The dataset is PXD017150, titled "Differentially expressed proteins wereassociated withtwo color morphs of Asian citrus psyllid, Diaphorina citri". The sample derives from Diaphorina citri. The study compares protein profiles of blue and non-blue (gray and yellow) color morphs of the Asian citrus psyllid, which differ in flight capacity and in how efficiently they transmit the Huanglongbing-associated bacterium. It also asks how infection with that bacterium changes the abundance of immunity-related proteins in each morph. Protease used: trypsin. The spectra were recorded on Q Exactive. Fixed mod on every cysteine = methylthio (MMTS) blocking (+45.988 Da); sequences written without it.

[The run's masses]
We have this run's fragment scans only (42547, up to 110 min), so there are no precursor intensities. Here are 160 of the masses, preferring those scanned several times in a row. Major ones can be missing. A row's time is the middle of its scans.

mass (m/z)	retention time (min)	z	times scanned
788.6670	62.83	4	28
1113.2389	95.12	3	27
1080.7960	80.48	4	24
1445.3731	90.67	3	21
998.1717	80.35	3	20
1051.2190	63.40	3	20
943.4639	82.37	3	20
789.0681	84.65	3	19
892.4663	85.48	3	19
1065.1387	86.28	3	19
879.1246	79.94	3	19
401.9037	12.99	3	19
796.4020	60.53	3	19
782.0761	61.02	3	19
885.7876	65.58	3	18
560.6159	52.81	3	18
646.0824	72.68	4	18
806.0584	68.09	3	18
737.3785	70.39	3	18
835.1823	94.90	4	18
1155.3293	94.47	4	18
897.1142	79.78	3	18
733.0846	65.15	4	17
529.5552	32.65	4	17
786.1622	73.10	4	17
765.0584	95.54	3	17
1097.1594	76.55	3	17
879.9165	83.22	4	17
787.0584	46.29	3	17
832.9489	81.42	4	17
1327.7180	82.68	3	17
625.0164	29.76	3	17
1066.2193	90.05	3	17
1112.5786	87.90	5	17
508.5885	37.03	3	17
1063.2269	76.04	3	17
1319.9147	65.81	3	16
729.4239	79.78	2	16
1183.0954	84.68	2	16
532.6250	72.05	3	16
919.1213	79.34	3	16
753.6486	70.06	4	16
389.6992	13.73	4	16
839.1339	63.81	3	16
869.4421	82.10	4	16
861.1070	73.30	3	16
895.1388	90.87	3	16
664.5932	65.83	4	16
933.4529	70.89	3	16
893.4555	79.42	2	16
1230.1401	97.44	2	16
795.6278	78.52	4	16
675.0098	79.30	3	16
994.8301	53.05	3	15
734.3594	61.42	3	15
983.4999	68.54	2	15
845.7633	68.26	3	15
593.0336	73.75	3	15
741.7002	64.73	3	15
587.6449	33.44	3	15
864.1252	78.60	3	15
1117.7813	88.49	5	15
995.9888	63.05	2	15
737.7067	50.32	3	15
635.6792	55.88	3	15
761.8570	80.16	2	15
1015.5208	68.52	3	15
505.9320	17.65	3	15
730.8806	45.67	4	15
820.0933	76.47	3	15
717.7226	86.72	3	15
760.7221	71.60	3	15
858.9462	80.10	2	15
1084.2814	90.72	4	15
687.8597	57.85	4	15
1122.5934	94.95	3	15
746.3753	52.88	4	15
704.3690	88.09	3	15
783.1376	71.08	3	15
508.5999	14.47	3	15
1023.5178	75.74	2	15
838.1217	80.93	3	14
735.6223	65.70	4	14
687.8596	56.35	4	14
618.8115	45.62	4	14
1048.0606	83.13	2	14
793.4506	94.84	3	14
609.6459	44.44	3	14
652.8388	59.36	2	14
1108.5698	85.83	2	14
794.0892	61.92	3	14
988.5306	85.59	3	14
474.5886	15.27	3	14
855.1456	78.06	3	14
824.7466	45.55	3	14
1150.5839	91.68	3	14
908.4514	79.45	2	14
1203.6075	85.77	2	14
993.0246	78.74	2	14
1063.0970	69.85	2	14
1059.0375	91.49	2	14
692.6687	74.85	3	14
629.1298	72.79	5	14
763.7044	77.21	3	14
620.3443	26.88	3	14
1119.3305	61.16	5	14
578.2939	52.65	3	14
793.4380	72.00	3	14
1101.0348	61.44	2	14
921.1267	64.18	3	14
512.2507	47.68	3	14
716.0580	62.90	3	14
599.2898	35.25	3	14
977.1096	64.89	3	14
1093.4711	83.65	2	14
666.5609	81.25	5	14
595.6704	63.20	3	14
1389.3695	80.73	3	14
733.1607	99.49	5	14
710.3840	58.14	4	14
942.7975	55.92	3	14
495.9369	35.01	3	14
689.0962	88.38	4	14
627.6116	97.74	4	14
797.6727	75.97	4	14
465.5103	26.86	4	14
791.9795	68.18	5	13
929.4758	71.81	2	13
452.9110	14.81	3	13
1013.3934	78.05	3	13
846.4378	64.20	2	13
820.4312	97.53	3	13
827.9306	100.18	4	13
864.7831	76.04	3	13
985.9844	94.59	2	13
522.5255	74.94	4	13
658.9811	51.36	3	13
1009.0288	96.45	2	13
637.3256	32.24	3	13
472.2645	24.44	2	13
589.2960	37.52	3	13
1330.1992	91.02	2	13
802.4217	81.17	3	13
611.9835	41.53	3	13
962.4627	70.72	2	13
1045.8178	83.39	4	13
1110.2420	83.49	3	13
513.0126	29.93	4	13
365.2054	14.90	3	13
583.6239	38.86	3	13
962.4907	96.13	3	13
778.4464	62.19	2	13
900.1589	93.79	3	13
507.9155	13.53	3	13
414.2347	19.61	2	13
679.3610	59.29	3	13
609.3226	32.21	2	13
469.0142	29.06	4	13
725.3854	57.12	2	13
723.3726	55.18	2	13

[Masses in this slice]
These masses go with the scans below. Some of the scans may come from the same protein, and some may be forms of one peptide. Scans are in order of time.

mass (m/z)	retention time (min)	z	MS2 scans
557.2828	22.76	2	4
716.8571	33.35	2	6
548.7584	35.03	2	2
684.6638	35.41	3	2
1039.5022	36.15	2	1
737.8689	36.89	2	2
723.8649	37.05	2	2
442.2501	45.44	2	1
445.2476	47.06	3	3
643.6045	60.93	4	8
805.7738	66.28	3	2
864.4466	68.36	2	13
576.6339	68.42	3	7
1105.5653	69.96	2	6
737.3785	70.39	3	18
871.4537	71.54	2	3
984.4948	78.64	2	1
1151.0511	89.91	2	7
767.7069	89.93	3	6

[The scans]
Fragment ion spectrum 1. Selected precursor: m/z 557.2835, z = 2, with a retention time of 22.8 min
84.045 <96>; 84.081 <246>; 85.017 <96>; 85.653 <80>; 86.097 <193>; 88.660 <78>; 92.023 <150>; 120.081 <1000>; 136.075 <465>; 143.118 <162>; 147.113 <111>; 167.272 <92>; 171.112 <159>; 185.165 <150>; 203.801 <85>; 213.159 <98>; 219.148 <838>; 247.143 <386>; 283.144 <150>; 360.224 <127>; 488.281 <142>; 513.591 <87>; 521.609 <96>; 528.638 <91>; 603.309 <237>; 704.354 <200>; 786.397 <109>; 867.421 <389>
Call: no peptide assigned

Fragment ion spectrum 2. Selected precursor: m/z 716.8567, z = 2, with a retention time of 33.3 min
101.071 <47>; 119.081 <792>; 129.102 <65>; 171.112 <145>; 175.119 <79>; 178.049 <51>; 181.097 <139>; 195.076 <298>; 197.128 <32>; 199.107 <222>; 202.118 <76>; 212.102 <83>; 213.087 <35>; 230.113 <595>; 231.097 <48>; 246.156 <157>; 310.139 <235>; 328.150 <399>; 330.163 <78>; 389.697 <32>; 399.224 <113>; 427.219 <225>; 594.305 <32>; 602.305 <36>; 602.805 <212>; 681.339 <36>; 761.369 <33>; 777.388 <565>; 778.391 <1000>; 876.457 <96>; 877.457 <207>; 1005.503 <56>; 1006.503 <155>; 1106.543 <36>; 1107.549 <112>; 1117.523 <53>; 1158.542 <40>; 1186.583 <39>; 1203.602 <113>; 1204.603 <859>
Call: TQPTEVPSAFEAR, probability 0.99
Peak identities: 101.071 imm(Q) | 175.119 y1 | 202.118 a2 | 212.102 b2-H2O | 213.087 b2-NH3 | 230.113 b2 | 246.156 y2 | 310.139 b3-NH3 | 328.150 int(PTE) | 427.219 int(PTEV) | 602.305 y11(2+) | 777.388 y7 | 876.457 y8 | 1005.503 y9 | 1106.543 y10 | 1186.583 y11-NH3 | 1203.602 y11

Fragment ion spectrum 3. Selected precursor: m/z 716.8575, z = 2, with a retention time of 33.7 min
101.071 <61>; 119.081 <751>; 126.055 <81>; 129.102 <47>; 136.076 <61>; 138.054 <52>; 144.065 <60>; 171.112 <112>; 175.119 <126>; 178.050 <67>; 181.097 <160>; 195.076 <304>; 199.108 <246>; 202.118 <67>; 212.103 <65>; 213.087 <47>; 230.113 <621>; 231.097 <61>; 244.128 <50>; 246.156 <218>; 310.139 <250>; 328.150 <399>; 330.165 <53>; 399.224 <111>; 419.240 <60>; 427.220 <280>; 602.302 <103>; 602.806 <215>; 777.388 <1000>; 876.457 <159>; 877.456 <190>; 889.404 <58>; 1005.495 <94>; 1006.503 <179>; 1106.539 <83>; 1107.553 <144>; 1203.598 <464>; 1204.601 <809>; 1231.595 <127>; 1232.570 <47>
The same precursor as scan 2 and at about the same time. Shared peaks include that scan's y1, y2, y7, y8, y9, y10, y11 and y11(2+).
Call: TQPTEVPSAFEAR, probability 0.99
Peak identities: 101.071 imm(Q) | 171.112 int(PT-CO) | 175.119 y1 | 181.097 int(PT-H2O) | 199.108 int(PT) | 202.118 a2 | 212.103 b2-H2O | 213.087 b2-NH3 | 230.113 b2 | 231.097 int(TE) | 246.156 y2 | 310.139 b3-NH3 | 328.150 int(PTE) | 330.165 int(TEV) | 427.220 int(PTEV) | 602.302 y11(2+) | 777.388 y7 | 876.457 y8 | 1005.495 y9 | 1106.539 y10 | 1203.598 y11

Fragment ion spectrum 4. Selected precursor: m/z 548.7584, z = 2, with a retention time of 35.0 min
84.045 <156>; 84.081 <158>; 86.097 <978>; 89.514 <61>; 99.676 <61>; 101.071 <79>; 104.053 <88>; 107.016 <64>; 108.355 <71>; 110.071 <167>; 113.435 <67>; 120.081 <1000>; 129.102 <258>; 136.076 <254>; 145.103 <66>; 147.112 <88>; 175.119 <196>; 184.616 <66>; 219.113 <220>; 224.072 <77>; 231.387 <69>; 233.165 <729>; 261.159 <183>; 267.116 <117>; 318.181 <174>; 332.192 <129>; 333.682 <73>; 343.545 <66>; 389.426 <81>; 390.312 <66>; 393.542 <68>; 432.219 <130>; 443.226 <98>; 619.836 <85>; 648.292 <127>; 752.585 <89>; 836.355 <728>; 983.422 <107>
Call: LFGMTDQER, probability 0.99
Peak identities: 84.045 imm(E-H2O) | 86.097 imm(L/I) | 101.071 imm(Q) | 104.053 imm(M) | 120.081 imm(F) | 175.119 y1 | 233.165 a2 | 261.159 b2 | 318.181 b3 | 432.219 y3 | 648.292 y5 | 836.355 y7 | 983.422 y8

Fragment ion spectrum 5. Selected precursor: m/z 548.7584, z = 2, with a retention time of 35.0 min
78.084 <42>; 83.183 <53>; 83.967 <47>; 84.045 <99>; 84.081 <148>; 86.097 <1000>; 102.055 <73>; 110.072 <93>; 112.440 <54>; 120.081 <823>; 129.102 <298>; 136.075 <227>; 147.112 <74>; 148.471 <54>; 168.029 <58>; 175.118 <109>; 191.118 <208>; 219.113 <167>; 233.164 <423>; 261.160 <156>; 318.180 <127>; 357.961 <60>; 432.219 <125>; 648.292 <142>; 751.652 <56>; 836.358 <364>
The same precursor as scan 4 and at about the same time. The peaks in common include that scan's b2, b3, y1, y3, y5 and y7.
Call: LFGMTDQER, probability 0.99
Peak identities: 84.045 imm(E-H2O) | 86.097 imm(L/I) | 102.055 imm(E) | 120.081 imm(F) | 175.118 y1 | 233.164 a2 | 261.160 b2 | 318.180 b3 | 432.219 y3 | 648.292 y5 | 836.358 y7

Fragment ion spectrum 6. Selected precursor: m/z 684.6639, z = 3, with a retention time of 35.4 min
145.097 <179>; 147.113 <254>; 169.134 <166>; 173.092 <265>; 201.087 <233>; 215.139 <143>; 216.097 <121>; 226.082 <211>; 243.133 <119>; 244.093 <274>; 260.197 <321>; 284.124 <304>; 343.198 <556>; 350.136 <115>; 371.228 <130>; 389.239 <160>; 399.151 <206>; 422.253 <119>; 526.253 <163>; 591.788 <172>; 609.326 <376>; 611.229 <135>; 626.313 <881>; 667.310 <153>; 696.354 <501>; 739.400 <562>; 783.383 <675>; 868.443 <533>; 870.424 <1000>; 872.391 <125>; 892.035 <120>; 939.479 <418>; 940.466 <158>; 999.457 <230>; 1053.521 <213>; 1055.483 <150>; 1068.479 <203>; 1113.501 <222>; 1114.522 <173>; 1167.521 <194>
Call: KVDPADLEANESSSGYEIK, probability 0.99
Peak identities: 147.113 y1 | 173.092 int(EA-CO) | 201.087 int(EA) | 215.139 int(LE-CO) | 216.097 int(NE-CO) | 226.082 int(NE-H2O) | 243.133 int(LE) | 244.093 int(NE) | 260.197 y2 | 284.124 int(DPA) | 343.198 b3 | 350.136 int(GYE) | 371.228 y3-H2O | 389.239 y3 | 399.151 int(DPAD) | 526.253 int(PADLE) | 591.788 b11(2+) | 609.326 y5 | 626.313 b6 | 696.354 y6 | 739.400 b7 | 783.383 y7 | 868.443 b8 | 870.424 y8 | 939.479 b9 | 999.457 y9 | 1053.521 b10 | 1113.501 y10 | 1167.521 y11-NH3

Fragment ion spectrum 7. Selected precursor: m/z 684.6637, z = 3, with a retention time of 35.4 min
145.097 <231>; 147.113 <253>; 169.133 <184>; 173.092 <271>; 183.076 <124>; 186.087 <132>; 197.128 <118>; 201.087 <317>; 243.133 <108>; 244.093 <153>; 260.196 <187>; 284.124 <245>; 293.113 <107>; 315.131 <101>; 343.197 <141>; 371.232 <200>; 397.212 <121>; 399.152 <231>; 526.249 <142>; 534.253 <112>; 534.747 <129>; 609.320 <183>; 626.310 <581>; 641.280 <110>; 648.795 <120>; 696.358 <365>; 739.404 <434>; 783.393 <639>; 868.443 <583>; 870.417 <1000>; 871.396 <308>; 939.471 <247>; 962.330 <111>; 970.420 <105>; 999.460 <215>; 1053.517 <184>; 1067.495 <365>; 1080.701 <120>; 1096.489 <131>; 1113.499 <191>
Same precursor as scan 6 and at about the same time. Shared peaks include that scan's y1, y2, y5, y6, y7, y8, y9 and y10.
Call: KVDPADLEANESSSGYEIK, probability 0.99
Peak identities: 147.113 y1 | 173.092 int(EA-CO) | 183.076 int(EA-H2O) | 186.087 int(AN) | 201.087 int(EA) | 243.133 int(LE) | 244.093 int(NE) | 260.196 y2 | 284.124 int(DPA) | 293.113 int(YE) | 315.131 int(EAN) | 343.197 b3 | 371.232 y3-H2O | 399.152 int(DPAD) | 526.249 int(PADLE) | 609.320 y5 | 626.310 b6 | 648.795 y12-NH3(2+) | 696.358 y6 | 739.404 b7 | 783.393 y7 | 868.443 b8 | 870.417 y8 | 939.471 b9 | 999.460 y9 | 1053.517 b10 | 1096.489 y10-NH3 | 1113.499 y10

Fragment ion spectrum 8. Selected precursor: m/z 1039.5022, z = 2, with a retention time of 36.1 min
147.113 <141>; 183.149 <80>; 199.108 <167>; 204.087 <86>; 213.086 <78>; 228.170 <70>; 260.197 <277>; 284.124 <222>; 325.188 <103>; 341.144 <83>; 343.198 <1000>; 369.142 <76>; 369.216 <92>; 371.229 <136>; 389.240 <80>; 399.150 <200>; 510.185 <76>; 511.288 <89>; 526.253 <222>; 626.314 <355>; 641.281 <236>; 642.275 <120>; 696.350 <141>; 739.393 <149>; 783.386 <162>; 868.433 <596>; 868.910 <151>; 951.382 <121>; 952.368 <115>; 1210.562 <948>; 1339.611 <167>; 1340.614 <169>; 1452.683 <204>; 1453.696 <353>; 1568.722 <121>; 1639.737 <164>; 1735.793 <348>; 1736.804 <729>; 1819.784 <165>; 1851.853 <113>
Call: KVDPADLEPNESSSGYEIK, probability 0.99
Peak identities: 147.113 y1 | 213.086 int(DP) | 228.170 b2 | 260.197 y2 | 284.124 int(DPA) | 325.188 b3-H2O | 341.144 int(EPN) | 343.198 b3 | 371.229 y3-H2O | 389.240 y3 | 399.150 int(DPAD) | 511.288 b5 | 526.253 int(PADLE) | 626.314 b6 | 696.350 y6 | 739.393 b7 | 783.386 y7 | 868.433 b8 | 1210.562 y11 | 1339.611 y12 | 1340.614 y12 M+1 | 1452.683 y13 | 1453.696 y13 M+1 | 1735.793 y16

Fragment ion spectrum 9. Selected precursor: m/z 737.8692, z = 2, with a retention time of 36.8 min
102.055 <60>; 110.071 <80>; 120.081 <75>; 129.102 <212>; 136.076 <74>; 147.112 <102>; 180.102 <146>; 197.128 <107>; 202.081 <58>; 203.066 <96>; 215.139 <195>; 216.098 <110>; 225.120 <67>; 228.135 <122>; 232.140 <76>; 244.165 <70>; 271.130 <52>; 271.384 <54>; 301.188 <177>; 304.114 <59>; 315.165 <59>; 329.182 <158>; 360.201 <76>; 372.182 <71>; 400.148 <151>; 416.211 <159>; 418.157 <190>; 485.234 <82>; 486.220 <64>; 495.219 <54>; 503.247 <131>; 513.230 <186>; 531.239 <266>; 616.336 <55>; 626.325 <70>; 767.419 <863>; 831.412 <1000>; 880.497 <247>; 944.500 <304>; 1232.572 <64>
Call: SDTGGIIPM[Oxidation]NLQGR, probability 0.99
Peak identities: 203.066 b2 | 216.098 int(TGG) | 228.135 int(NL) | 232.140 y2 | 304.114 b3 | 329.182 int(TGGI) | 360.201 y3 | 400.148 b5-H2O | 416.211 y7(2+) | 418.157 b5 | 503.247 a6 | 513.230 b6-H2O | 531.239 b6 | 767.419 y7-CH4SO | 831.412 y7 | 880.497 y8-CH4SO | 944.500 y8

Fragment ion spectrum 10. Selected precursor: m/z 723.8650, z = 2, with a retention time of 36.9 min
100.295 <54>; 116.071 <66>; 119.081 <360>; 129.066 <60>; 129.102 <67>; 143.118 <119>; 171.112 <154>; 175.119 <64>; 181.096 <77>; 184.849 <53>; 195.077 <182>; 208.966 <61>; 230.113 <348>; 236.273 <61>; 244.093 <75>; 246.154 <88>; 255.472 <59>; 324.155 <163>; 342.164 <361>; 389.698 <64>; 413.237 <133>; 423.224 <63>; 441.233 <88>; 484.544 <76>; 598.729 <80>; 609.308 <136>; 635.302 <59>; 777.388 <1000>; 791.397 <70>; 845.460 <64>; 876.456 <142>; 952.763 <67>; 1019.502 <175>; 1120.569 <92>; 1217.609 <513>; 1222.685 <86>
Compared with scan 3, the neutral mass is about 14.02 Da heavier. The peaks in common include scan 3's b2, y1, y2, y7 and y8. Moved by the same mass, divided by the ion's charge: that scan's y9 to 1019.502, y10 to 1120.569, y11 to 1217.609, y11(2+) to 609.308.
Call: TQPTE[Methyl]VPSAFEAR, probability 0.90
Peak identities: 175.119 y1 | 230.113 b2 | 246.154 y2 | 324.155 int(PTE[Methyl]-H2O) | 342.164 int(PTE[Methyl]) | 441.233 int(PTE[Methyl]V) | 609.308 y11(2+) | 777.388 y7 | 876.456 y8 | 1019.502 y9 | 1120.569 y10 | 1217.609 y11

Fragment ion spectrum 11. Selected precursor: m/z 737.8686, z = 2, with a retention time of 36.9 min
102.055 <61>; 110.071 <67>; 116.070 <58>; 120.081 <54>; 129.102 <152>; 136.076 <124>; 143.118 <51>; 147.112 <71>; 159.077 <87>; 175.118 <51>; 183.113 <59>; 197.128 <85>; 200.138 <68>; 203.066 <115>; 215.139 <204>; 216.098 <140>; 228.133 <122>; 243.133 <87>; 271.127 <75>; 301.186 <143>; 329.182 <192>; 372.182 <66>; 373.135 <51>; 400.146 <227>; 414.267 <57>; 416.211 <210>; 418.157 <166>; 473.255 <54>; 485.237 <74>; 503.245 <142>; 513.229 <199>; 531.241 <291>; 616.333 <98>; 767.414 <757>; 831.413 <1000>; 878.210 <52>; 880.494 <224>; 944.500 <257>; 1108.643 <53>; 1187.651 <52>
The same precursor as scan 9 and at about the same time. Recurring here: scan 9's b2, b5, b6, y7, y7(2+) and y8.
Call: SDTGGIIPM[Oxidation]NLQGR, probability 0.90
Peak identities: 159.077 int(TG) | 175.118 y1 | 200.138 int(NL-CO) | 203.066 b2 | 216.098 int(TGG) | 228.133 int(NL) | 329.182 int(TGGI) | 400.146 b5-H2O | 416.211 y7(2+) | 418.157 b5 | 503.245 a6 | 513.229 b6-H2O | 531.241 b6 | 767.414 y7-CH4SO | 831.413 y7 | 880.494 y8-CH4SO | 944.500 y8

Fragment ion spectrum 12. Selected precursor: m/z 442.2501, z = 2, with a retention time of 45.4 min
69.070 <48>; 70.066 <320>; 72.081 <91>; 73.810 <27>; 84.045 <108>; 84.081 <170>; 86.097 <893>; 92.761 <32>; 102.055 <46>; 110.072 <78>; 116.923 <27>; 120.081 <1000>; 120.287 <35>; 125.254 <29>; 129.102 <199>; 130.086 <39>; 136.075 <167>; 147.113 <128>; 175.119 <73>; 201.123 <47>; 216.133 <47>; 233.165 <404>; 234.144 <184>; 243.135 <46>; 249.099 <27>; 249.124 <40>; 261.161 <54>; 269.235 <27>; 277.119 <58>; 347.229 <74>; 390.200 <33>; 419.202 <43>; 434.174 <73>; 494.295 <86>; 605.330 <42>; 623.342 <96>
Call: FIEFLSK, probability 0.99
Peak identities: 84.045 imm(E-H2O) | 84.081 imm(K-NH3) | 86.097 imm(L/I) | 102.055 imm(E) | 120.081 imm(F) | 129.102 y1-H2O | 130.086 y1-NH3 | 147.113 y1 | 201.123 int(LS) | 216.133 y2-H2O | 233.165 a2 | 234.144 y2 | 243.135 int(IE) | 249.124 int(EF-CO) | 261.161 b2 | 277.119 int(EF) | 347.229 y3 | 390.200 b3 | 494.295 y4 | 605.330 y5-H2O | 623.342 y5

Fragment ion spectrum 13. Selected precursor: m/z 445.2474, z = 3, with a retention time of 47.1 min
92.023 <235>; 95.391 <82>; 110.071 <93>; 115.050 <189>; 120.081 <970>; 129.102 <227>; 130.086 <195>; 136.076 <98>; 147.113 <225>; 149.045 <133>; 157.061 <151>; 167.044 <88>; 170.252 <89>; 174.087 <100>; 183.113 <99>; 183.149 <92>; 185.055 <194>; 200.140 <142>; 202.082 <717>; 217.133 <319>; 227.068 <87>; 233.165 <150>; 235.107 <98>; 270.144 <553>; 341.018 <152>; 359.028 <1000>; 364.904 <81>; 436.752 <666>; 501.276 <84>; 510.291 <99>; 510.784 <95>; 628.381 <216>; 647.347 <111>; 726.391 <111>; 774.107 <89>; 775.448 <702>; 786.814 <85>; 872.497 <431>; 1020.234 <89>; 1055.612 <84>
Call: SNIFPFDRPLK, probability 0.99
Peak identities: 120.081 imm(F) | 129.102 y1-H2O | 130.086 y1-NH3 | 147.113 y1 | 174.087 a2 | 185.055 b2-NH3 | 202.082 b2 | 436.752 y7(2+) | 501.276 y8-H2O(2+) | 510.291 y8(2+) | 628.381 y5 | 726.391 int(PFDRPL) | 775.448 y6 | 872.497 y7

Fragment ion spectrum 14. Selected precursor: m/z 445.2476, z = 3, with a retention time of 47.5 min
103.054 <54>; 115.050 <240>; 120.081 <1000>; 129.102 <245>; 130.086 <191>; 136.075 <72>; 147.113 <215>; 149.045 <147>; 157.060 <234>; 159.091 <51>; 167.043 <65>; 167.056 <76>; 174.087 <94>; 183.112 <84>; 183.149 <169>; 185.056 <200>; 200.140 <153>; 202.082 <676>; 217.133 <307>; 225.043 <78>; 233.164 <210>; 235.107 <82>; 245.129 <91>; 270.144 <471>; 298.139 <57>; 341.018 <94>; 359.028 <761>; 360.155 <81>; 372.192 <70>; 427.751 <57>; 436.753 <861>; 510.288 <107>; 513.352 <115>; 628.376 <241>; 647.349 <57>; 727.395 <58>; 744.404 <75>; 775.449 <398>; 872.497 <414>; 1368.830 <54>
The same precursor as scan 13 and at about the same time. The peaks in common include scan 13's b2, y1, y5, y6, y7, y7(2+) and y8(2+).
Call: SNIFPFDRPLK, probability 0.99
Peak identities: 120.081 imm(F) | 129.102 y1-H2O | 130.086 y1-NH3 | 147.113 y1 | 174.087 a2 | 185.056 b2-NH3 | 202.082 b2 | 217.133 int(FP-CO) | 245.129 int(FP) | 298.139 b3-NH3 | 360.155 int(PFD) | 427.751 y7-H2O(2+) | 436.753 y7(2+) | 510.288 y8(2+) | 513.352 y4 | 628.376 y5 | 775.449 y6 | 872.497 y7

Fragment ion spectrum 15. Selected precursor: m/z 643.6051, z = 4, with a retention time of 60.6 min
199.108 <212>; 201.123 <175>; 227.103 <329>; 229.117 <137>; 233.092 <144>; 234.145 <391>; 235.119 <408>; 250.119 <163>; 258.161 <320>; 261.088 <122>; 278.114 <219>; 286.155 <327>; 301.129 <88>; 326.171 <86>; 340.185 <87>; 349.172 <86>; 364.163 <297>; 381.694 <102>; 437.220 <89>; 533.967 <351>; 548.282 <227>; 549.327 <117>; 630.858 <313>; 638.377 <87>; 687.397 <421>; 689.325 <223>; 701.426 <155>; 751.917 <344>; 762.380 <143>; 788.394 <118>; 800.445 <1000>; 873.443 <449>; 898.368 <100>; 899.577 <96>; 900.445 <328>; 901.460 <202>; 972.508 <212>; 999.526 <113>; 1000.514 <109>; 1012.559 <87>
Call: LAPHEPVEVPEIYTELVNPIRR, probability 0.90
Peak identities: 199.108 int(EP-CO) | 201.123 int(VE-CO) | 227.103 int(EP) | 229.117 int(VE) | 235.119 int(PH) | 326.171 int(EPV) | 340.185 int(PEI) | 364.163 int(PHE) | 437.220 b8(2+) | 533.967 y13(3+) | 548.282 b5 | 549.327 y9(2+) | 630.858 y10(2+) | 638.377 y5-NH3 | 687.397 y11(2+) | 689.325 int(PHEPVE) | 751.917 y12(2+) | 788.394 b14(2+) | 800.445 y13(2+) | 873.443 b8 | 972.508 b9 | 1012.559 y17(2+)

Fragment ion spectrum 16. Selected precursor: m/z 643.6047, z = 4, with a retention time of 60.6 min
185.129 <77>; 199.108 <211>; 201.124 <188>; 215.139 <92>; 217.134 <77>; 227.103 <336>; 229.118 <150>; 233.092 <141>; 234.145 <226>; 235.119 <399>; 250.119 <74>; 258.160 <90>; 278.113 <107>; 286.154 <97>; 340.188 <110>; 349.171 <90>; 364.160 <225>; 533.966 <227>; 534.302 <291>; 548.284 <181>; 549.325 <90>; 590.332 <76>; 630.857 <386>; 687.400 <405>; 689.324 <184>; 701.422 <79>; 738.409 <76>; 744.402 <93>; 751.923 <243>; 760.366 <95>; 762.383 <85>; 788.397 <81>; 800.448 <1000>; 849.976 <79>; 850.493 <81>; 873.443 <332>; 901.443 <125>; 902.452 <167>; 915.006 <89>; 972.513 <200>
Same precursor as scan 15 and at about the same time. The peaks in common include that scan's b9, b14(2+), y9(2+), y10(2+), y11(2+), y12(2+), y13(2+) and y13(3+).
Call: LAPHEPVEVPEIYTELVNPIRR, probability 0.90
Peak identities: 185.129 b2 | 199.108 int(EP-CO) | 201.124 int(VE-CO) | 227.103 int(EP) | 229.118 int(VE) | 235.119 int(PH) | 340.188 int(PEI) | 364.160 int(PHE) | 533.966 y13(3+) | 534.302 y13(3+) M+1 | 548.284 b5 | 549.325 y9(2+) | 630.857 y10(2+) | 687.400 y11(2+) | 689.324 int(PHEPVE) | 744.402 b7 | 751.923 y12(2+) | 788.397 b14(2+) | 800.448 y13(2+) | 849.976 y14(2+) | 873.443 b8 | 972.513 b9

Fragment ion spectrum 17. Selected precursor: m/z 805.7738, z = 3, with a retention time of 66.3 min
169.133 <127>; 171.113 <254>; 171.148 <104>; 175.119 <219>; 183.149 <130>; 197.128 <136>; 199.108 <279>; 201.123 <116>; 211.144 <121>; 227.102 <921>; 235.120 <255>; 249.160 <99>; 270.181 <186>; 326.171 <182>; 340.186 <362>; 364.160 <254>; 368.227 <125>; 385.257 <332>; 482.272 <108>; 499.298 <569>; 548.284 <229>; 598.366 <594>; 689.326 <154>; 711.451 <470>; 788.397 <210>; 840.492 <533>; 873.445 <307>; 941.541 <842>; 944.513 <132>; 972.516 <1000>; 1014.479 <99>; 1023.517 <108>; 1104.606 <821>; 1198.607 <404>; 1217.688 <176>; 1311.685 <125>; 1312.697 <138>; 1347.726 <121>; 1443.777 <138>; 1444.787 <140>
Compared with scan 16, the neutral mass is about 156.09 Da lighter. Shared peaks include that scan's b5, b8 and b9.
Call: LAPHEPVEVPEIYTELVNPIR, probability 0.90
Peak identities: 169.133 int(PV-CO) | 175.119 y1 | 183.149 int(PI-CO) | 197.128 int(PV) | 199.108 int(EP-CO) | 211.144 int(PI) | 227.102 int(EP) | 235.120 int(PH) | 326.171 int(EPV) | 340.186 int(PEI) | 364.160 int(PHE) | 368.227 y3-NH3 | 385.257 y3 | 482.272 y4-NH3 | 499.298 y4 | 548.284 b5 | 598.366 y5 | 689.326 int(PHEPVE) | 711.451 y6 | 840.492 y7 | 873.445 b8 | 941.541 y8 | 944.513 a9 | 972.516 b9 | 1104.606 y9 | 1198.607 b11 | 1217.688 y10 | 1311.685 b12 | 1312.697 b12 M+1 | 1443.777 y12 | 1444.787 y12 M+1

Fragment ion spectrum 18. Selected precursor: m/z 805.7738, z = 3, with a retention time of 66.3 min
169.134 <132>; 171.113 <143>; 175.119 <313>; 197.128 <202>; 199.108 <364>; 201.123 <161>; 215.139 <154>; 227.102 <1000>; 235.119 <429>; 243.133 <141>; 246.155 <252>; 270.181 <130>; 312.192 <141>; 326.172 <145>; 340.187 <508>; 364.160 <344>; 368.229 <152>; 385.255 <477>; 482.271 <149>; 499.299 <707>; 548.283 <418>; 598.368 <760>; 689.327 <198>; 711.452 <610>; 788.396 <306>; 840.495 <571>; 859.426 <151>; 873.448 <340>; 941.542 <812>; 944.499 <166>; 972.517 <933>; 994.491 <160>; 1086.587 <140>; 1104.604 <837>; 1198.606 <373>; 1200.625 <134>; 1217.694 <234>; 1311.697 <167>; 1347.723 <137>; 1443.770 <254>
The same precursor as scan 17 and at about the same time. The peaks in common include that scan's y4, y5, y6, y7, y8, y9, y10 and y12.
Call: LAPHEPVEVPEIYTELVNPIR, probability 0.90
Peak identities: 169.134 int(PV-CO) | 175.119 y1 | 197.128 int(PV) | 199.108 int(EP-CO) | 215.139 int(EI-CO) | 227.102 int(EP) | 235.119 int(PH) | 243.133 int(EI) | 326.172 int(EPV) | 340.187 int(PEI) | 364.160 int(PHE) | 368.229 y3-NH3 | 385.255 y3 | 482.271 y4-NH3 | 499.299 y4 | 548.283 b5 | 598.368 y5 | 689.327 int(PHEPVE) | 711.452 y6 | 840.495 y7 | 873.448 b8 | 941.542 y8 | 972.517 b9 | 1086.587 y9-H2O | 1104.604 y9 | 1198.606 b11 | 1217.694 y10 | 1311.697 b12 | 1443.770 y12

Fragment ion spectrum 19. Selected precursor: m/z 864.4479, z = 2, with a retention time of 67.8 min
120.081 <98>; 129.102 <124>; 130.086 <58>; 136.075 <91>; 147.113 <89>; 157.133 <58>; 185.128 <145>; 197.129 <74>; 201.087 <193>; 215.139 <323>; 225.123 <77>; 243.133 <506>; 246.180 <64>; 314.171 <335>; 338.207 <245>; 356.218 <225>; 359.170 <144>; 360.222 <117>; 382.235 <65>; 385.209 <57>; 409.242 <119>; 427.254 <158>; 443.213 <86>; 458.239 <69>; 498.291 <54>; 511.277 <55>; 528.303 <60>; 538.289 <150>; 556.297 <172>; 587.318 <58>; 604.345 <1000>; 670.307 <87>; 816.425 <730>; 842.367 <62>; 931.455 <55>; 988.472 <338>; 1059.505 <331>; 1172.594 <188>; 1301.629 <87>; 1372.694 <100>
Call: ELLAELAGDPDPFNVK, probability 0.99
Peak identities: 120.081 imm(F) | 129.102 y1-H2O | 130.086 y1-NH3 | 147.113 y1 | 157.133 int(LA-CO) | 185.128 int(LA) | 201.087 int(AE) | 215.139 a2 | 225.123 b2-H2O | 243.133 b2 | 246.180 y2 | 314.171 int(LAE) | 338.207 b3-H2O | 356.218 b3 | 359.170 int(PFN) | 360.222 y3 | 385.209 int(AELA) | 409.242 b4-H2O | 427.254 b4 | 458.239 int(PFNV) | 528.303 a5 | 538.289 b5-H2O | 556.297 b5 | 587.318 y5-NH3 | 604.345 y5 | 816.425 y7 | 931.455 y8 | 988.472 y9 | 1059.505 y10 | 1172.594 y11 | 1301.629 y12

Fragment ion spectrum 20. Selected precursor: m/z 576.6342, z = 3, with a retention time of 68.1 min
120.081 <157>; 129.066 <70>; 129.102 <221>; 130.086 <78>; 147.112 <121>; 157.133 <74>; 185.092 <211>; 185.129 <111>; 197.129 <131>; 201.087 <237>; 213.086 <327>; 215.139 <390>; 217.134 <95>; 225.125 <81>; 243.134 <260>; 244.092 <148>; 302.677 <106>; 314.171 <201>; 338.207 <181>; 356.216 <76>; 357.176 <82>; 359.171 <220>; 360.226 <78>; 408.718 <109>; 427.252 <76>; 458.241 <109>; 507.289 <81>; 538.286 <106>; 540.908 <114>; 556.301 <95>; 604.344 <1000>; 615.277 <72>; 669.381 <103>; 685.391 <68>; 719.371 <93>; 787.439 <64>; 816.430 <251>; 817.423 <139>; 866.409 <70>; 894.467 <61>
Same neutral mass as scan 19, in a different charge state and at about the same time. Recurring here: scan 19's b2, b3, b4, b5, y1, y3, y5 and y7.
Call: ELLAELAGDPDPFNVK, probability 0.99
Peak identities: 120.081 imm(F) | 129.066 int(AG) | 129.102 y1-H2O | 130.086 y1-NH3 | 147.112 y1 | 157.133 int(LA-CO) | 185.092 int(DP-CO) | 185.129 int(LA) | 201.087 int(AE) | 213.086 int(DP) | 215.139 a2 | 225.125 b2-H2O | 243.134 b2 | 244.092 int(AGD) | 302.677 y5(2+) | 314.171 int(LAE) | 338.207 b3-H2O | 356.216 b3 | 357.176 int(LAGD) | 359.171 int(PFN) | 360.226 y3 | 408.718 y7(2+) | 427.252 b4 | 458.241 int(PFNV) | 507.289 y4 | 538.286 b5-H2O | 556.301 b5 | 604.344 y5 | 669.381 b6 | 719.371 y6 | 816.430 y7 | 894.467 b9-H2O

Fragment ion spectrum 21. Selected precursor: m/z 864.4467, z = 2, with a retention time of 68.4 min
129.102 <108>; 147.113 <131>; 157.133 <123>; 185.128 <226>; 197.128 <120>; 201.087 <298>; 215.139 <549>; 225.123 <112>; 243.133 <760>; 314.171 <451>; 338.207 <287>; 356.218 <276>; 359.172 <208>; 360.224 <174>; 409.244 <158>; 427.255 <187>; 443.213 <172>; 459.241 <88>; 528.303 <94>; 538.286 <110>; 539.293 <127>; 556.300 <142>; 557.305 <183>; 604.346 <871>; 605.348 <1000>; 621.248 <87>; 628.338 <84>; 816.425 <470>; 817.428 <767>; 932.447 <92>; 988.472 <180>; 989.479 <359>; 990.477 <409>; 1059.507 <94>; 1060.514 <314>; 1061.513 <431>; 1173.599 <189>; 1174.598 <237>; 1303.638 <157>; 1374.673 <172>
Same neutral mass as scan 20, in a different charge state and at about the same time. Shared peaks include scan 20's b2, b3, b4, b5, y1, y3, y5 and y7.
Call: ELLAELAGDPDPFNVK, probability 0.99
Peak identities: 129.102 y1-H2O | 147.113 y1 | 157.133 int(LA-CO) | 185.128 int(LA) | 201.087 int(AE) | 215.139 a2 | 225.123 b2-H2O | 243.133 b2 | 314.171 int(LAE) | 338.207 b3-H2O | 356.218 b3 | 359.172 int(PFN) | 360.224 y3 | 409.244 b4-H2O | 427.255 b4 | 528.303 a5 | 538.286 b5-H2O | 556.300 b5 | 604.346 y5 | 816.425 y7 | 988.472 y9 | 1059.507 y10

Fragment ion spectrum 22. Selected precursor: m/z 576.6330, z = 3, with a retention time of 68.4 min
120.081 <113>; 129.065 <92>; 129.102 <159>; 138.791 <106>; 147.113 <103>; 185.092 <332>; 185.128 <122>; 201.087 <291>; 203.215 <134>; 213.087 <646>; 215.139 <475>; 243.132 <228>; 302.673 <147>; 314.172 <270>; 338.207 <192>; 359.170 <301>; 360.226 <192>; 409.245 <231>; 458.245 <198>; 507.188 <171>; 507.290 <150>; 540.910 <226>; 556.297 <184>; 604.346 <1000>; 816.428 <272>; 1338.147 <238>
Same neutral mass as scan 21, in a different charge state and at about the same time. Shared peaks include that scan's b2, b5, y1, y3, y5 and y7.
Call: ELLAELAGDPDPFNVK, probability 0.90
Peak identities: 120.081 imm(F) | 129.065 int(AG) | 129.102 y1-H2O | 147.113 y1 | 185.092 int(DP-CO) | 185.128 int(LA) | 201.087 int(AE) | 213.087 int(DP) | 215.139 a2 | 243.132 b2 | 302.673 y5(2+) | 314.172 int(LAE) | 338.207 b3-H2O | 359.170 int(PFN) | 360.226 y3 | 409.245 b4-H2O | 507.290 y4 | 556.297 b5 | 604.346 y5 | 816.428 y7

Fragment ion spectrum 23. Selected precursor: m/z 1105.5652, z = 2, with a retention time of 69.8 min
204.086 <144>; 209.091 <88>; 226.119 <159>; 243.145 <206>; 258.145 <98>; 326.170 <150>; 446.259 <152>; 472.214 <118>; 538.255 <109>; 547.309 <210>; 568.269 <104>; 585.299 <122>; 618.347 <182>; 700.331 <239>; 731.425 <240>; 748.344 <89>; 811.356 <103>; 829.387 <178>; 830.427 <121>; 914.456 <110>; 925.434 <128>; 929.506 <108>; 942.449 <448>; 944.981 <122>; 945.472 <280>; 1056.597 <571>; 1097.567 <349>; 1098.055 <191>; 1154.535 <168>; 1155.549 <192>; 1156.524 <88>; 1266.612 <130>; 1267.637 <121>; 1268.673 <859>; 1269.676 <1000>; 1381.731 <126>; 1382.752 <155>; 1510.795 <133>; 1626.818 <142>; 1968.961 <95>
Call: NKNDLDELPDPLDLATGLEK, probability 0.99
Peak identities: 226.119 b2-NH3 | 243.145 b2 | 258.145 y2-H2O | 326.170 int(LPD) | 446.259 y4 | 472.214 b4 | 547.309 y5 | 568.269 b5-NH3 | 585.299 b5 | 618.347 y6 | 700.331 b6 | 731.425 y7 | 811.356 b7-H2O | 914.456 a8 | 925.434 b8-NH3 | 942.449 b8 | 1056.597 y10 | 1154.535 b10 | 1268.673 y12 | 1269.676 y12 M+1 | 1510.795 y14

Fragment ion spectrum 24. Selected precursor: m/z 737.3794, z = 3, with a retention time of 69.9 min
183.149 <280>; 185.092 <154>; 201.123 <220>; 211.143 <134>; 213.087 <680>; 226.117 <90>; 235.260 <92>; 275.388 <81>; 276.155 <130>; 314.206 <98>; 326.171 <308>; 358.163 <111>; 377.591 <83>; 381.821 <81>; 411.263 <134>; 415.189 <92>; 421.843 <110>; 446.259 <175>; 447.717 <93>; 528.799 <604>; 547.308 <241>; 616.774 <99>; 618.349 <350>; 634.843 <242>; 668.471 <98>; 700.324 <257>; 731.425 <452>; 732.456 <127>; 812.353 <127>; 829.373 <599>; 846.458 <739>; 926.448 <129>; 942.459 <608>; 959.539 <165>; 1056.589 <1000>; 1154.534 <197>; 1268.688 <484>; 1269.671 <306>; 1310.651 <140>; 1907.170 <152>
Same neutral mass as scan 23, at another charge and at about the same time. Shared peaks include that scan's b8, b10, y4, y5, y6, y7, y10 and y12.
Call: NKNDLDELPDPLDLATGLEK, probability 0.99
Peak identities: 183.149 int(LP-CO) | 185.092 int(PD-CO) | 211.143 int(LP) | 213.087 int(PD) | 226.117 b2-NH3 | 276.155 y2 | 326.171 int(LPD) | 358.163 int(LDE) | 415.189 b7(2+) | 446.259 y4 | 528.799 y10(2+) | 547.308 y5 | 618.349 y6 | 634.843 y12(2+) | 700.324 b6 | 731.425 y7 | 812.353 b7-NH3 | 829.373 b7 | 846.458 y8 | 942.459 b8 | 959.539 y9 | 1056.589 y10 | 1154.534 b10 | 1268.688 y12

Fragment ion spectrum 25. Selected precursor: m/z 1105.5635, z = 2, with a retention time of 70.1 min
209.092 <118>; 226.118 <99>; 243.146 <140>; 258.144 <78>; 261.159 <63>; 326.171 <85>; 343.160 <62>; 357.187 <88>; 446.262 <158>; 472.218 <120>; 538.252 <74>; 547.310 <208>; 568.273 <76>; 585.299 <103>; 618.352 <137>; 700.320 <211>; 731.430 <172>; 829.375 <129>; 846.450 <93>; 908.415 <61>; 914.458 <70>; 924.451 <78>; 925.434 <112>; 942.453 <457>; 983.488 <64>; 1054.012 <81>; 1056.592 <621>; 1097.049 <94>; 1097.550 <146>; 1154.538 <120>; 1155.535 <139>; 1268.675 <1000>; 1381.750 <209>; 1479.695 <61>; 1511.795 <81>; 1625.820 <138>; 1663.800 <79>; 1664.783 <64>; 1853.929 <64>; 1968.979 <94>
The same precursor as scan 23 and at about the same time. Recurring here: that scan's b8, b10, y4, y5, y6, y7, y10 and y12.
Call: NKNDLDELPDPLDLATGLEK, probability 0.99
Peak identities: 226.118 b2-NH3 | 243.146 b2 | 258.144 y2-H2O | 326.171 int(LPD) | 343.160 int(NDL) | 357.187 b3 | 446.262 y4 | 472.218 b4 | 538.252 int(PDPLD) | 547.310 y5 | 568.273 b5-NH3 | 585.299 b5 | 618.352 y6 | 700.320 b6 | 731.430 y7 | 829.375 b7 | 846.450 y8 | 914.458 a8 | 924.451 b8-H2O | 925.434 b8-NH3 | 942.453 b8 | 1056.592 y10 | 1097.049 precursor-NH3(2+) | 1097.550 precursor-NH3(2+) M+1 | 1154.538 b10 | 1155.535 b10 M+1 | 1268.675 y12 | 1381.750 y13 | 1479.695 b13 | 1625.820 y15 | 1663.800 b15 | 1853.929 y17

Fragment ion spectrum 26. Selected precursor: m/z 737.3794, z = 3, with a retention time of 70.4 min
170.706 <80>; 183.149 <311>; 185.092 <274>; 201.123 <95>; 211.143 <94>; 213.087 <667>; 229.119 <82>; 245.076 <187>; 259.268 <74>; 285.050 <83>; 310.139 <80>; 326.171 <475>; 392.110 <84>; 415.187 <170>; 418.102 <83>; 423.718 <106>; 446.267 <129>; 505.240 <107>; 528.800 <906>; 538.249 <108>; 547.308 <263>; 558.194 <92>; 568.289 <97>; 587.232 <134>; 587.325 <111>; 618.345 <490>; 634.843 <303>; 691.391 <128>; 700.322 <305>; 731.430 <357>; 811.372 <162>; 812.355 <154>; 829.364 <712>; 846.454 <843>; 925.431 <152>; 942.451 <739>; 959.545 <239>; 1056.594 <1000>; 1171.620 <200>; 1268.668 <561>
The same precursor as scan 24. Recurring here: scan 24's y6, y7, y8, y9, y10, y10(2+), y12 and y12(2+).
Call: NKNDLDELPDPLDLATGLEK, probability 0.99
Peak identities: 183.149 int(LP-CO) | 185.092 int(PD-CO) | 201.123 int(DL-CO) | 211.143 int(LP) | 213.087 int(PD) | 229.119 int(DL) | 245.076 int(DE) | 310.139 int(PDP) | 326.171 int(LPD) | 415.187 b7(2+) | 446.267 y4 | 528.800 y10(2+) | 538.249 int(PDPLD) | 547.308 y5 | 618.345 y6 | 634.843 y12(2+) | 691.391 y13(2+) | 700.322 b6 | 731.430 y7 | 829.364 b7 | 846.454 y8 | 925.431 b8-NH3 | 942.451 b8 | 959.545 y9 | 1056.594 y10 | 1171.620 y11 | 1268.668 y12

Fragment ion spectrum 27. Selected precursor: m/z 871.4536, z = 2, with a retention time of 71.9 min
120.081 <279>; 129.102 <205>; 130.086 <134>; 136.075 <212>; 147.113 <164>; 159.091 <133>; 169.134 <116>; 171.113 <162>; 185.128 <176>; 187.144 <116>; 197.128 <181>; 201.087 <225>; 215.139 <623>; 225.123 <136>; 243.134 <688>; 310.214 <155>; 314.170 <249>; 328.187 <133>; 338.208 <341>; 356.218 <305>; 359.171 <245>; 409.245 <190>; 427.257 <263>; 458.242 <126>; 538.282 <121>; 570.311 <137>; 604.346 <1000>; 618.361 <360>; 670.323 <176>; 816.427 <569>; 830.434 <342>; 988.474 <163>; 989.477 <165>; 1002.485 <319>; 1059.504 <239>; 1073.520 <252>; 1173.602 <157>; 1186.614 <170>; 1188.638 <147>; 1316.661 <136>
Call: no confident match

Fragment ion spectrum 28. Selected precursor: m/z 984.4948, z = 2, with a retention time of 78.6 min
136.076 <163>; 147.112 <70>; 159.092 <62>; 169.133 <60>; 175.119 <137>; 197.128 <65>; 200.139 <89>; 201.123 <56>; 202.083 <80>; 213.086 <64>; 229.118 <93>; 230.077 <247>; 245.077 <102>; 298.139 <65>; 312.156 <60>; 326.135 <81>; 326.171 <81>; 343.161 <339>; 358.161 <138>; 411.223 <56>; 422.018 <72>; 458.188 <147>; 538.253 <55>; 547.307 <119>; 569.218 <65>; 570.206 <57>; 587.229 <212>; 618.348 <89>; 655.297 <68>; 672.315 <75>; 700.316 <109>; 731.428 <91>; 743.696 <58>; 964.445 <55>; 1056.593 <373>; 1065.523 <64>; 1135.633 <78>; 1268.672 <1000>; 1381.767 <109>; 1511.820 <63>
Compared with scan 25, the neutral mass is about 242.14 Da lighter. Shared peaks include scan 25's y5, y6, y7, y10, y12 and y13. Shifted by that mass: that scan's b4 to 230.077 (b2 here), b5 to 343.161 (b3 here), b6 to 458.188 (b4 here), b7 to 587.229 (b5 here), b8 to 700.316 (b6 here).
Call: NDLDELPDPLDLATGLEK, probability 0.99
Peak identities: 147.112 y1 | 201.123 int(DL-CO) | 202.083 a2 | 213.086 int(PD) | 229.118 int(DL) | 230.077 b2 | 245.077 int(DE) | 326.135 b3-NH3 | 326.171 int(LPD) | 343.161 b3 | 358.161 int(LDE) | 458.188 b4 | 538.253 int(PDPLD) | 547.307 y5 | 569.218 b5-H2O | 570.206 b5-NH3 | 587.229 b5 | 618.348 y6 | 672.315 a6 | 700.316 b6 | 731.428 y7 | 1056.593 y10 | 1268.672 y12 | 1381.767 y13

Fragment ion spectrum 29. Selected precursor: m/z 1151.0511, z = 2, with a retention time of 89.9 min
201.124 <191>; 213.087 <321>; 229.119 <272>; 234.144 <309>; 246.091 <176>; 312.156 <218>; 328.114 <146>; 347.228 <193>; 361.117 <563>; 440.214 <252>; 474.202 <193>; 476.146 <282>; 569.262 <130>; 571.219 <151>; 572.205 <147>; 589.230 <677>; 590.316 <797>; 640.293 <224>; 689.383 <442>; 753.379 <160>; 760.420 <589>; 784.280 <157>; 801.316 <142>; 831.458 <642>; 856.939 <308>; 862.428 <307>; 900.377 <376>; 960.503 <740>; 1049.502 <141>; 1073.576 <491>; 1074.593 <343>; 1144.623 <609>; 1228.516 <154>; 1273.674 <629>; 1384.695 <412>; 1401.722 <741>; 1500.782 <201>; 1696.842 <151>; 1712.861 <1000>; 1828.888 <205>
Call: LDMNDPDVQEAIEAAVNELSK, probability 0.99
Peak identities: 201.124 a2 | 213.087 int(DP) | 229.119 b2 | 234.144 y2 | 246.091 int(MN) | 312.156 int(PDV) | 328.114 int(DPD) | 347.228 y3 | 361.117 int(DMN) | 440.214 int(PDVQ) | 474.202 b4 | 476.146 int(DMND) | 571.219 b5-H2O | 572.205 b5-NH3 | 589.230 b5 | 590.316 y5 | 640.293 int(PDVQEA) | 689.383 y6 | 760.420 y7 | 784.280 b7-NH3 | 801.316 b7 | 831.458 y8 | 856.939 y16(2+) | 900.377 b8 | 960.503 y9 | 1073.576 y10 | 1144.623 y11 | 1228.516 b11 | 1273.674 y12 | 1384.695 y13-NH3 | 1401.722 y13 | 1500.782 y14 | 1712.861 y16

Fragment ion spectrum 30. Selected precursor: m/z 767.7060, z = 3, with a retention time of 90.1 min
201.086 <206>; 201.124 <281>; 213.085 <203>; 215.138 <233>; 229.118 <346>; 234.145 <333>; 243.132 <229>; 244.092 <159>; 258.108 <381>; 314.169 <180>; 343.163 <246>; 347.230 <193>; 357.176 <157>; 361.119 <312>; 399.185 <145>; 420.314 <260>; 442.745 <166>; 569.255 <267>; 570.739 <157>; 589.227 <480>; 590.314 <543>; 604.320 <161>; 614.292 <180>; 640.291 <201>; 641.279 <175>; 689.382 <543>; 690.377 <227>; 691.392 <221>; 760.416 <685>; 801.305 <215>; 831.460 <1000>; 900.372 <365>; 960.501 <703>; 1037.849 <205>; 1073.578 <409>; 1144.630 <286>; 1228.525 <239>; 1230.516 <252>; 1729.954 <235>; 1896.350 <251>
Same neutral mass as scan 29, in a different charge state and at about the same time. The peaks in common include that scan's y3, y5, y6, y7, y8, y9, y10 and y11.
Call: LDMNDPDVQEAIEAAVNELSK, probability 0.99
Peak identities: 201.086 int(EA) | 201.124 a2 | 213.085 int(DP) | 215.138 int(IE-CO) | 229.118 b2 | 234.145 y2 | 243.132 int(IE) | 244.092 int(NE) | 258.108 int(QE) | 314.169 int(EAI) | 343.163 int(DVQ) | 347.230 y3 | 357.176 int(VQE) | 361.119 int(DMN) | 569.255 int(PDVQE) | 589.227 b5 | 590.314 y5 | 640.291 int(PDVQEA) | 689.382 y6 | 760.416 y7 | 801.305 b7 | 831.460 y8 | 900.372 b8 | 960.501 y9 | 1073.578 y10 | 1144.630 y11 | 1228.525 b11

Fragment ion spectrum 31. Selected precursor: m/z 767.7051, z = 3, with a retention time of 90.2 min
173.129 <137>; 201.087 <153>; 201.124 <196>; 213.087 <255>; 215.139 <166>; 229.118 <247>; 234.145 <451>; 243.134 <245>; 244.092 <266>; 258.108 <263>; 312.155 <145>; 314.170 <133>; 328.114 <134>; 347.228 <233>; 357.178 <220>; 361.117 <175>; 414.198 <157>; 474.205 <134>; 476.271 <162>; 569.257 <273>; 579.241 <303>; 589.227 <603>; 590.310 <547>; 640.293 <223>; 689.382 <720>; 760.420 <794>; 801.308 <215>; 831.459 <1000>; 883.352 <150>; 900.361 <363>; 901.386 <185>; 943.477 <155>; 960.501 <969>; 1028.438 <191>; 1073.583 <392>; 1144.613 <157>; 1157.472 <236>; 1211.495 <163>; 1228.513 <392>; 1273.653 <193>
Same precursor as scan 30 and at about the same time. Shared peaks include that scan's y3, y5, y6, y7, y8, y9, y10 and y11.
Call: LDMNDPDVQEAIEAAVNELSK, probability 0.99
Peak identities: 201.087 int(EA) | 201.124 a2 | 213.087 int(DP) | 215.139 int(IE-CO) | 229.118 b2 | 234.145 y2 | 243.134 int(IE) | 244.092 int(NE) | 258.108 int(QE) | 312.155 int(PDV) | 314.170 int(EAI) | 328.114 int(DPD) | 347.228 y3 | 357.178 int(VQE) | 361.117 int(DMN) | 414.198 int(AVNE) | 474.205 b4 | 476.271 y4 | 569.257 int(PDVQE) | 589.227 b5 | 590.310 y5 | 640.293 int(PDVQEA) | 689.382 y6 | 760.420 y7 | 801.308 b7 | 831.459 y8 | 883.352 b8-NH3 | 943.477 y9-NH3 | 960.501 y9 | 1028.438 b9 | 1073.583 y10 | 1144.613 y11 | 1157.472 b10 | 1211.495 b11-NH3 | 1228.513 b11 | 1273.653 y12

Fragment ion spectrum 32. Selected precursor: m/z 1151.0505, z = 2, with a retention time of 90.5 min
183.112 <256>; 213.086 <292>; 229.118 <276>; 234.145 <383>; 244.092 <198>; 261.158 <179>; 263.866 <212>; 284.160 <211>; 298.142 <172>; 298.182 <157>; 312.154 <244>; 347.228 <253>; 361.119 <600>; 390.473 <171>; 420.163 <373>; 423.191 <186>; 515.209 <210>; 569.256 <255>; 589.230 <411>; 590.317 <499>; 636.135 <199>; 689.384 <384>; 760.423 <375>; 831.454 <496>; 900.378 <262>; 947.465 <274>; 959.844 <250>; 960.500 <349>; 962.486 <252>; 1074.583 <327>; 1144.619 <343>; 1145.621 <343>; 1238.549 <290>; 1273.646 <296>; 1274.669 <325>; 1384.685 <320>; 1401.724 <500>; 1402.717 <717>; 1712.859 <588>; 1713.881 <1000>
Same precursor as scan 29. Shared peaks include scan 29's y6, y7, y8, y9, y11, y12, y13 and y16.
Call: LDMNDPDVQEAIEAAVNELSK, probability 0.99
Peak identities: 213.086 int(DP) | 229.118 b2 | 234.145 y2 | 244.092 int(NE) | 312.154 int(PDV) | 347.228 y3 | 361.119 int(DMN) | 569.256 int(PDVQE) | 589.230 b5 | 590.317 y5 | 689.384 y6 | 760.423 y7 | 831.454 y8 | 900.378 b8 | 960.500 y9 | 962.486 y18-H2O(2+) | 1144.619 y11 | 1145.621 y11 M+1 | 1273.646 y12 | 1384.685 y13-NH3 | 1401.724 y13 | 1402.717 y13 M+1 | 1712.859 y16

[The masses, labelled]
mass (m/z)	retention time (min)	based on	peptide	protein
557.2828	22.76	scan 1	unknown	-
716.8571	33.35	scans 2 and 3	TQPTEVPSAFEAR	Cytochrome c oxidase subunit 5B, mitochondrial-like isoform X1 (A0A1S4EK31)
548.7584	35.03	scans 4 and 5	LFGMTDQER	Uncharacterized protein LOC103515307 (A0A1S3DCY9)
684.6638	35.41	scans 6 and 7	KVDPADLEANESSSGYEIK	Uncharacterized protein LOC103508661 isoform X1 (A0A1S4EB56)
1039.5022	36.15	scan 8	KVDPADLEPNESSSGYEIK	a variant or close relative of Uncharacterized protein LOC103508661 isoform X1 (A0A1S4EB56)
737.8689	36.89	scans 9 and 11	SDTGGIIPM[Oxidation]NLQGR	Uncharacterized protein LOC103515307 (A0A1S3DCY9)
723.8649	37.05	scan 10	TQPTE[Methyl]VPSAFEAR	Cytochrome c oxidase subunit 5B, mitochondrial-like isoform X1 (A0A1S4EK31)
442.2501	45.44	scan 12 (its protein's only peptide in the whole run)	FIEFLSK	Phosphatidylinositol 5-phosphate 4-kinase type-2 alpha (A0A1S3CXR6) (rests on one peptide)
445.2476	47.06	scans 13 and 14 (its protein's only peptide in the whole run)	SNIFPFDRPLK	Probable serine/threonine-protein kinase clkA (A0A3Q0J4V5) (rests on one peptide)
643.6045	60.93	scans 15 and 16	LAPHEPVEVPEIYTELVNPIRR	Uncharacterized protein LOC103515307 (A0A1S3DCY9)
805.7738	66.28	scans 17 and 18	LAPHEPVEVPEIYTELVNPIR	Uncharacterized protein LOC103515307 (A0A1S3DCY9)
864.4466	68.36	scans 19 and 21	ELLAELAGDPDPFNVK	Cytochrome c oxidase subunit 5B, mitochondrial-like isoform X1 (A0A1S4EK31)
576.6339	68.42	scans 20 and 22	ELLAELAGDPDPFNVK	Cytochrome c oxidase subunit 5B, mitochondrial-like isoform X1 (A0A1S4EK31)
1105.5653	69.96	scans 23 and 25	NKNDLDELPDPLDLATGLEK	Cytochrome c oxidase subunit 5B, mitochondrial-like isoform X1 (A0A1S4EK31)
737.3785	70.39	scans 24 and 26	NKNDLDELPDPLDLATGLEK	Cytochrome c oxidase subunit 5B, mitochondrial-like isoform X1 (A0A1S4EK31)
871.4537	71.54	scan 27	unknown	-
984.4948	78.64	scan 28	NDLDELPDPLDLATGLEK	Cytochrome c oxidase subunit 5B, mitochondrial-like isoform X1 (A0A1S4EK31)
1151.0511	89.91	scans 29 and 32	LDMNDPDVQEAIEAAVNELSK	Uncharacterized protein LOC103508661 isoform X1 (A0A1S4EB56)
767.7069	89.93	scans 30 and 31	LDMNDPDVQEAIEAAVNELSK	Uncharacterized protein LOC103508661 isoform X1 (A0A1S4EB56)

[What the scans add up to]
- Scans 2, 3, 10, 19, 20, 21, 22, 23, 24, 25, 26 and 28: 4 peptides of Cytochrome c oxidase subunit 5B, mitochondrial-like isoform X1 (LOC103516448, A0A1S4EK31). These scans cover residues 36-55, 57-72 and 82-94 of its 134 residues.
- Scans 4, 5, 9, 11, 15, 16, 17 and 18: 4 peptides of Uncharacterized protein LOC103515307 (LOC103515307, A0A1S3DCY9). These scans cover residues 11-24, 32-40 and 52-73 of its 174 residues.
- Scans 6, 7, 8, 29, 30, 31 and 32: 3 peptides of Uncharacterized protein LOC103508661 isoform X1 (LOC103508661, A0A1S4EB56) or of its close relatives.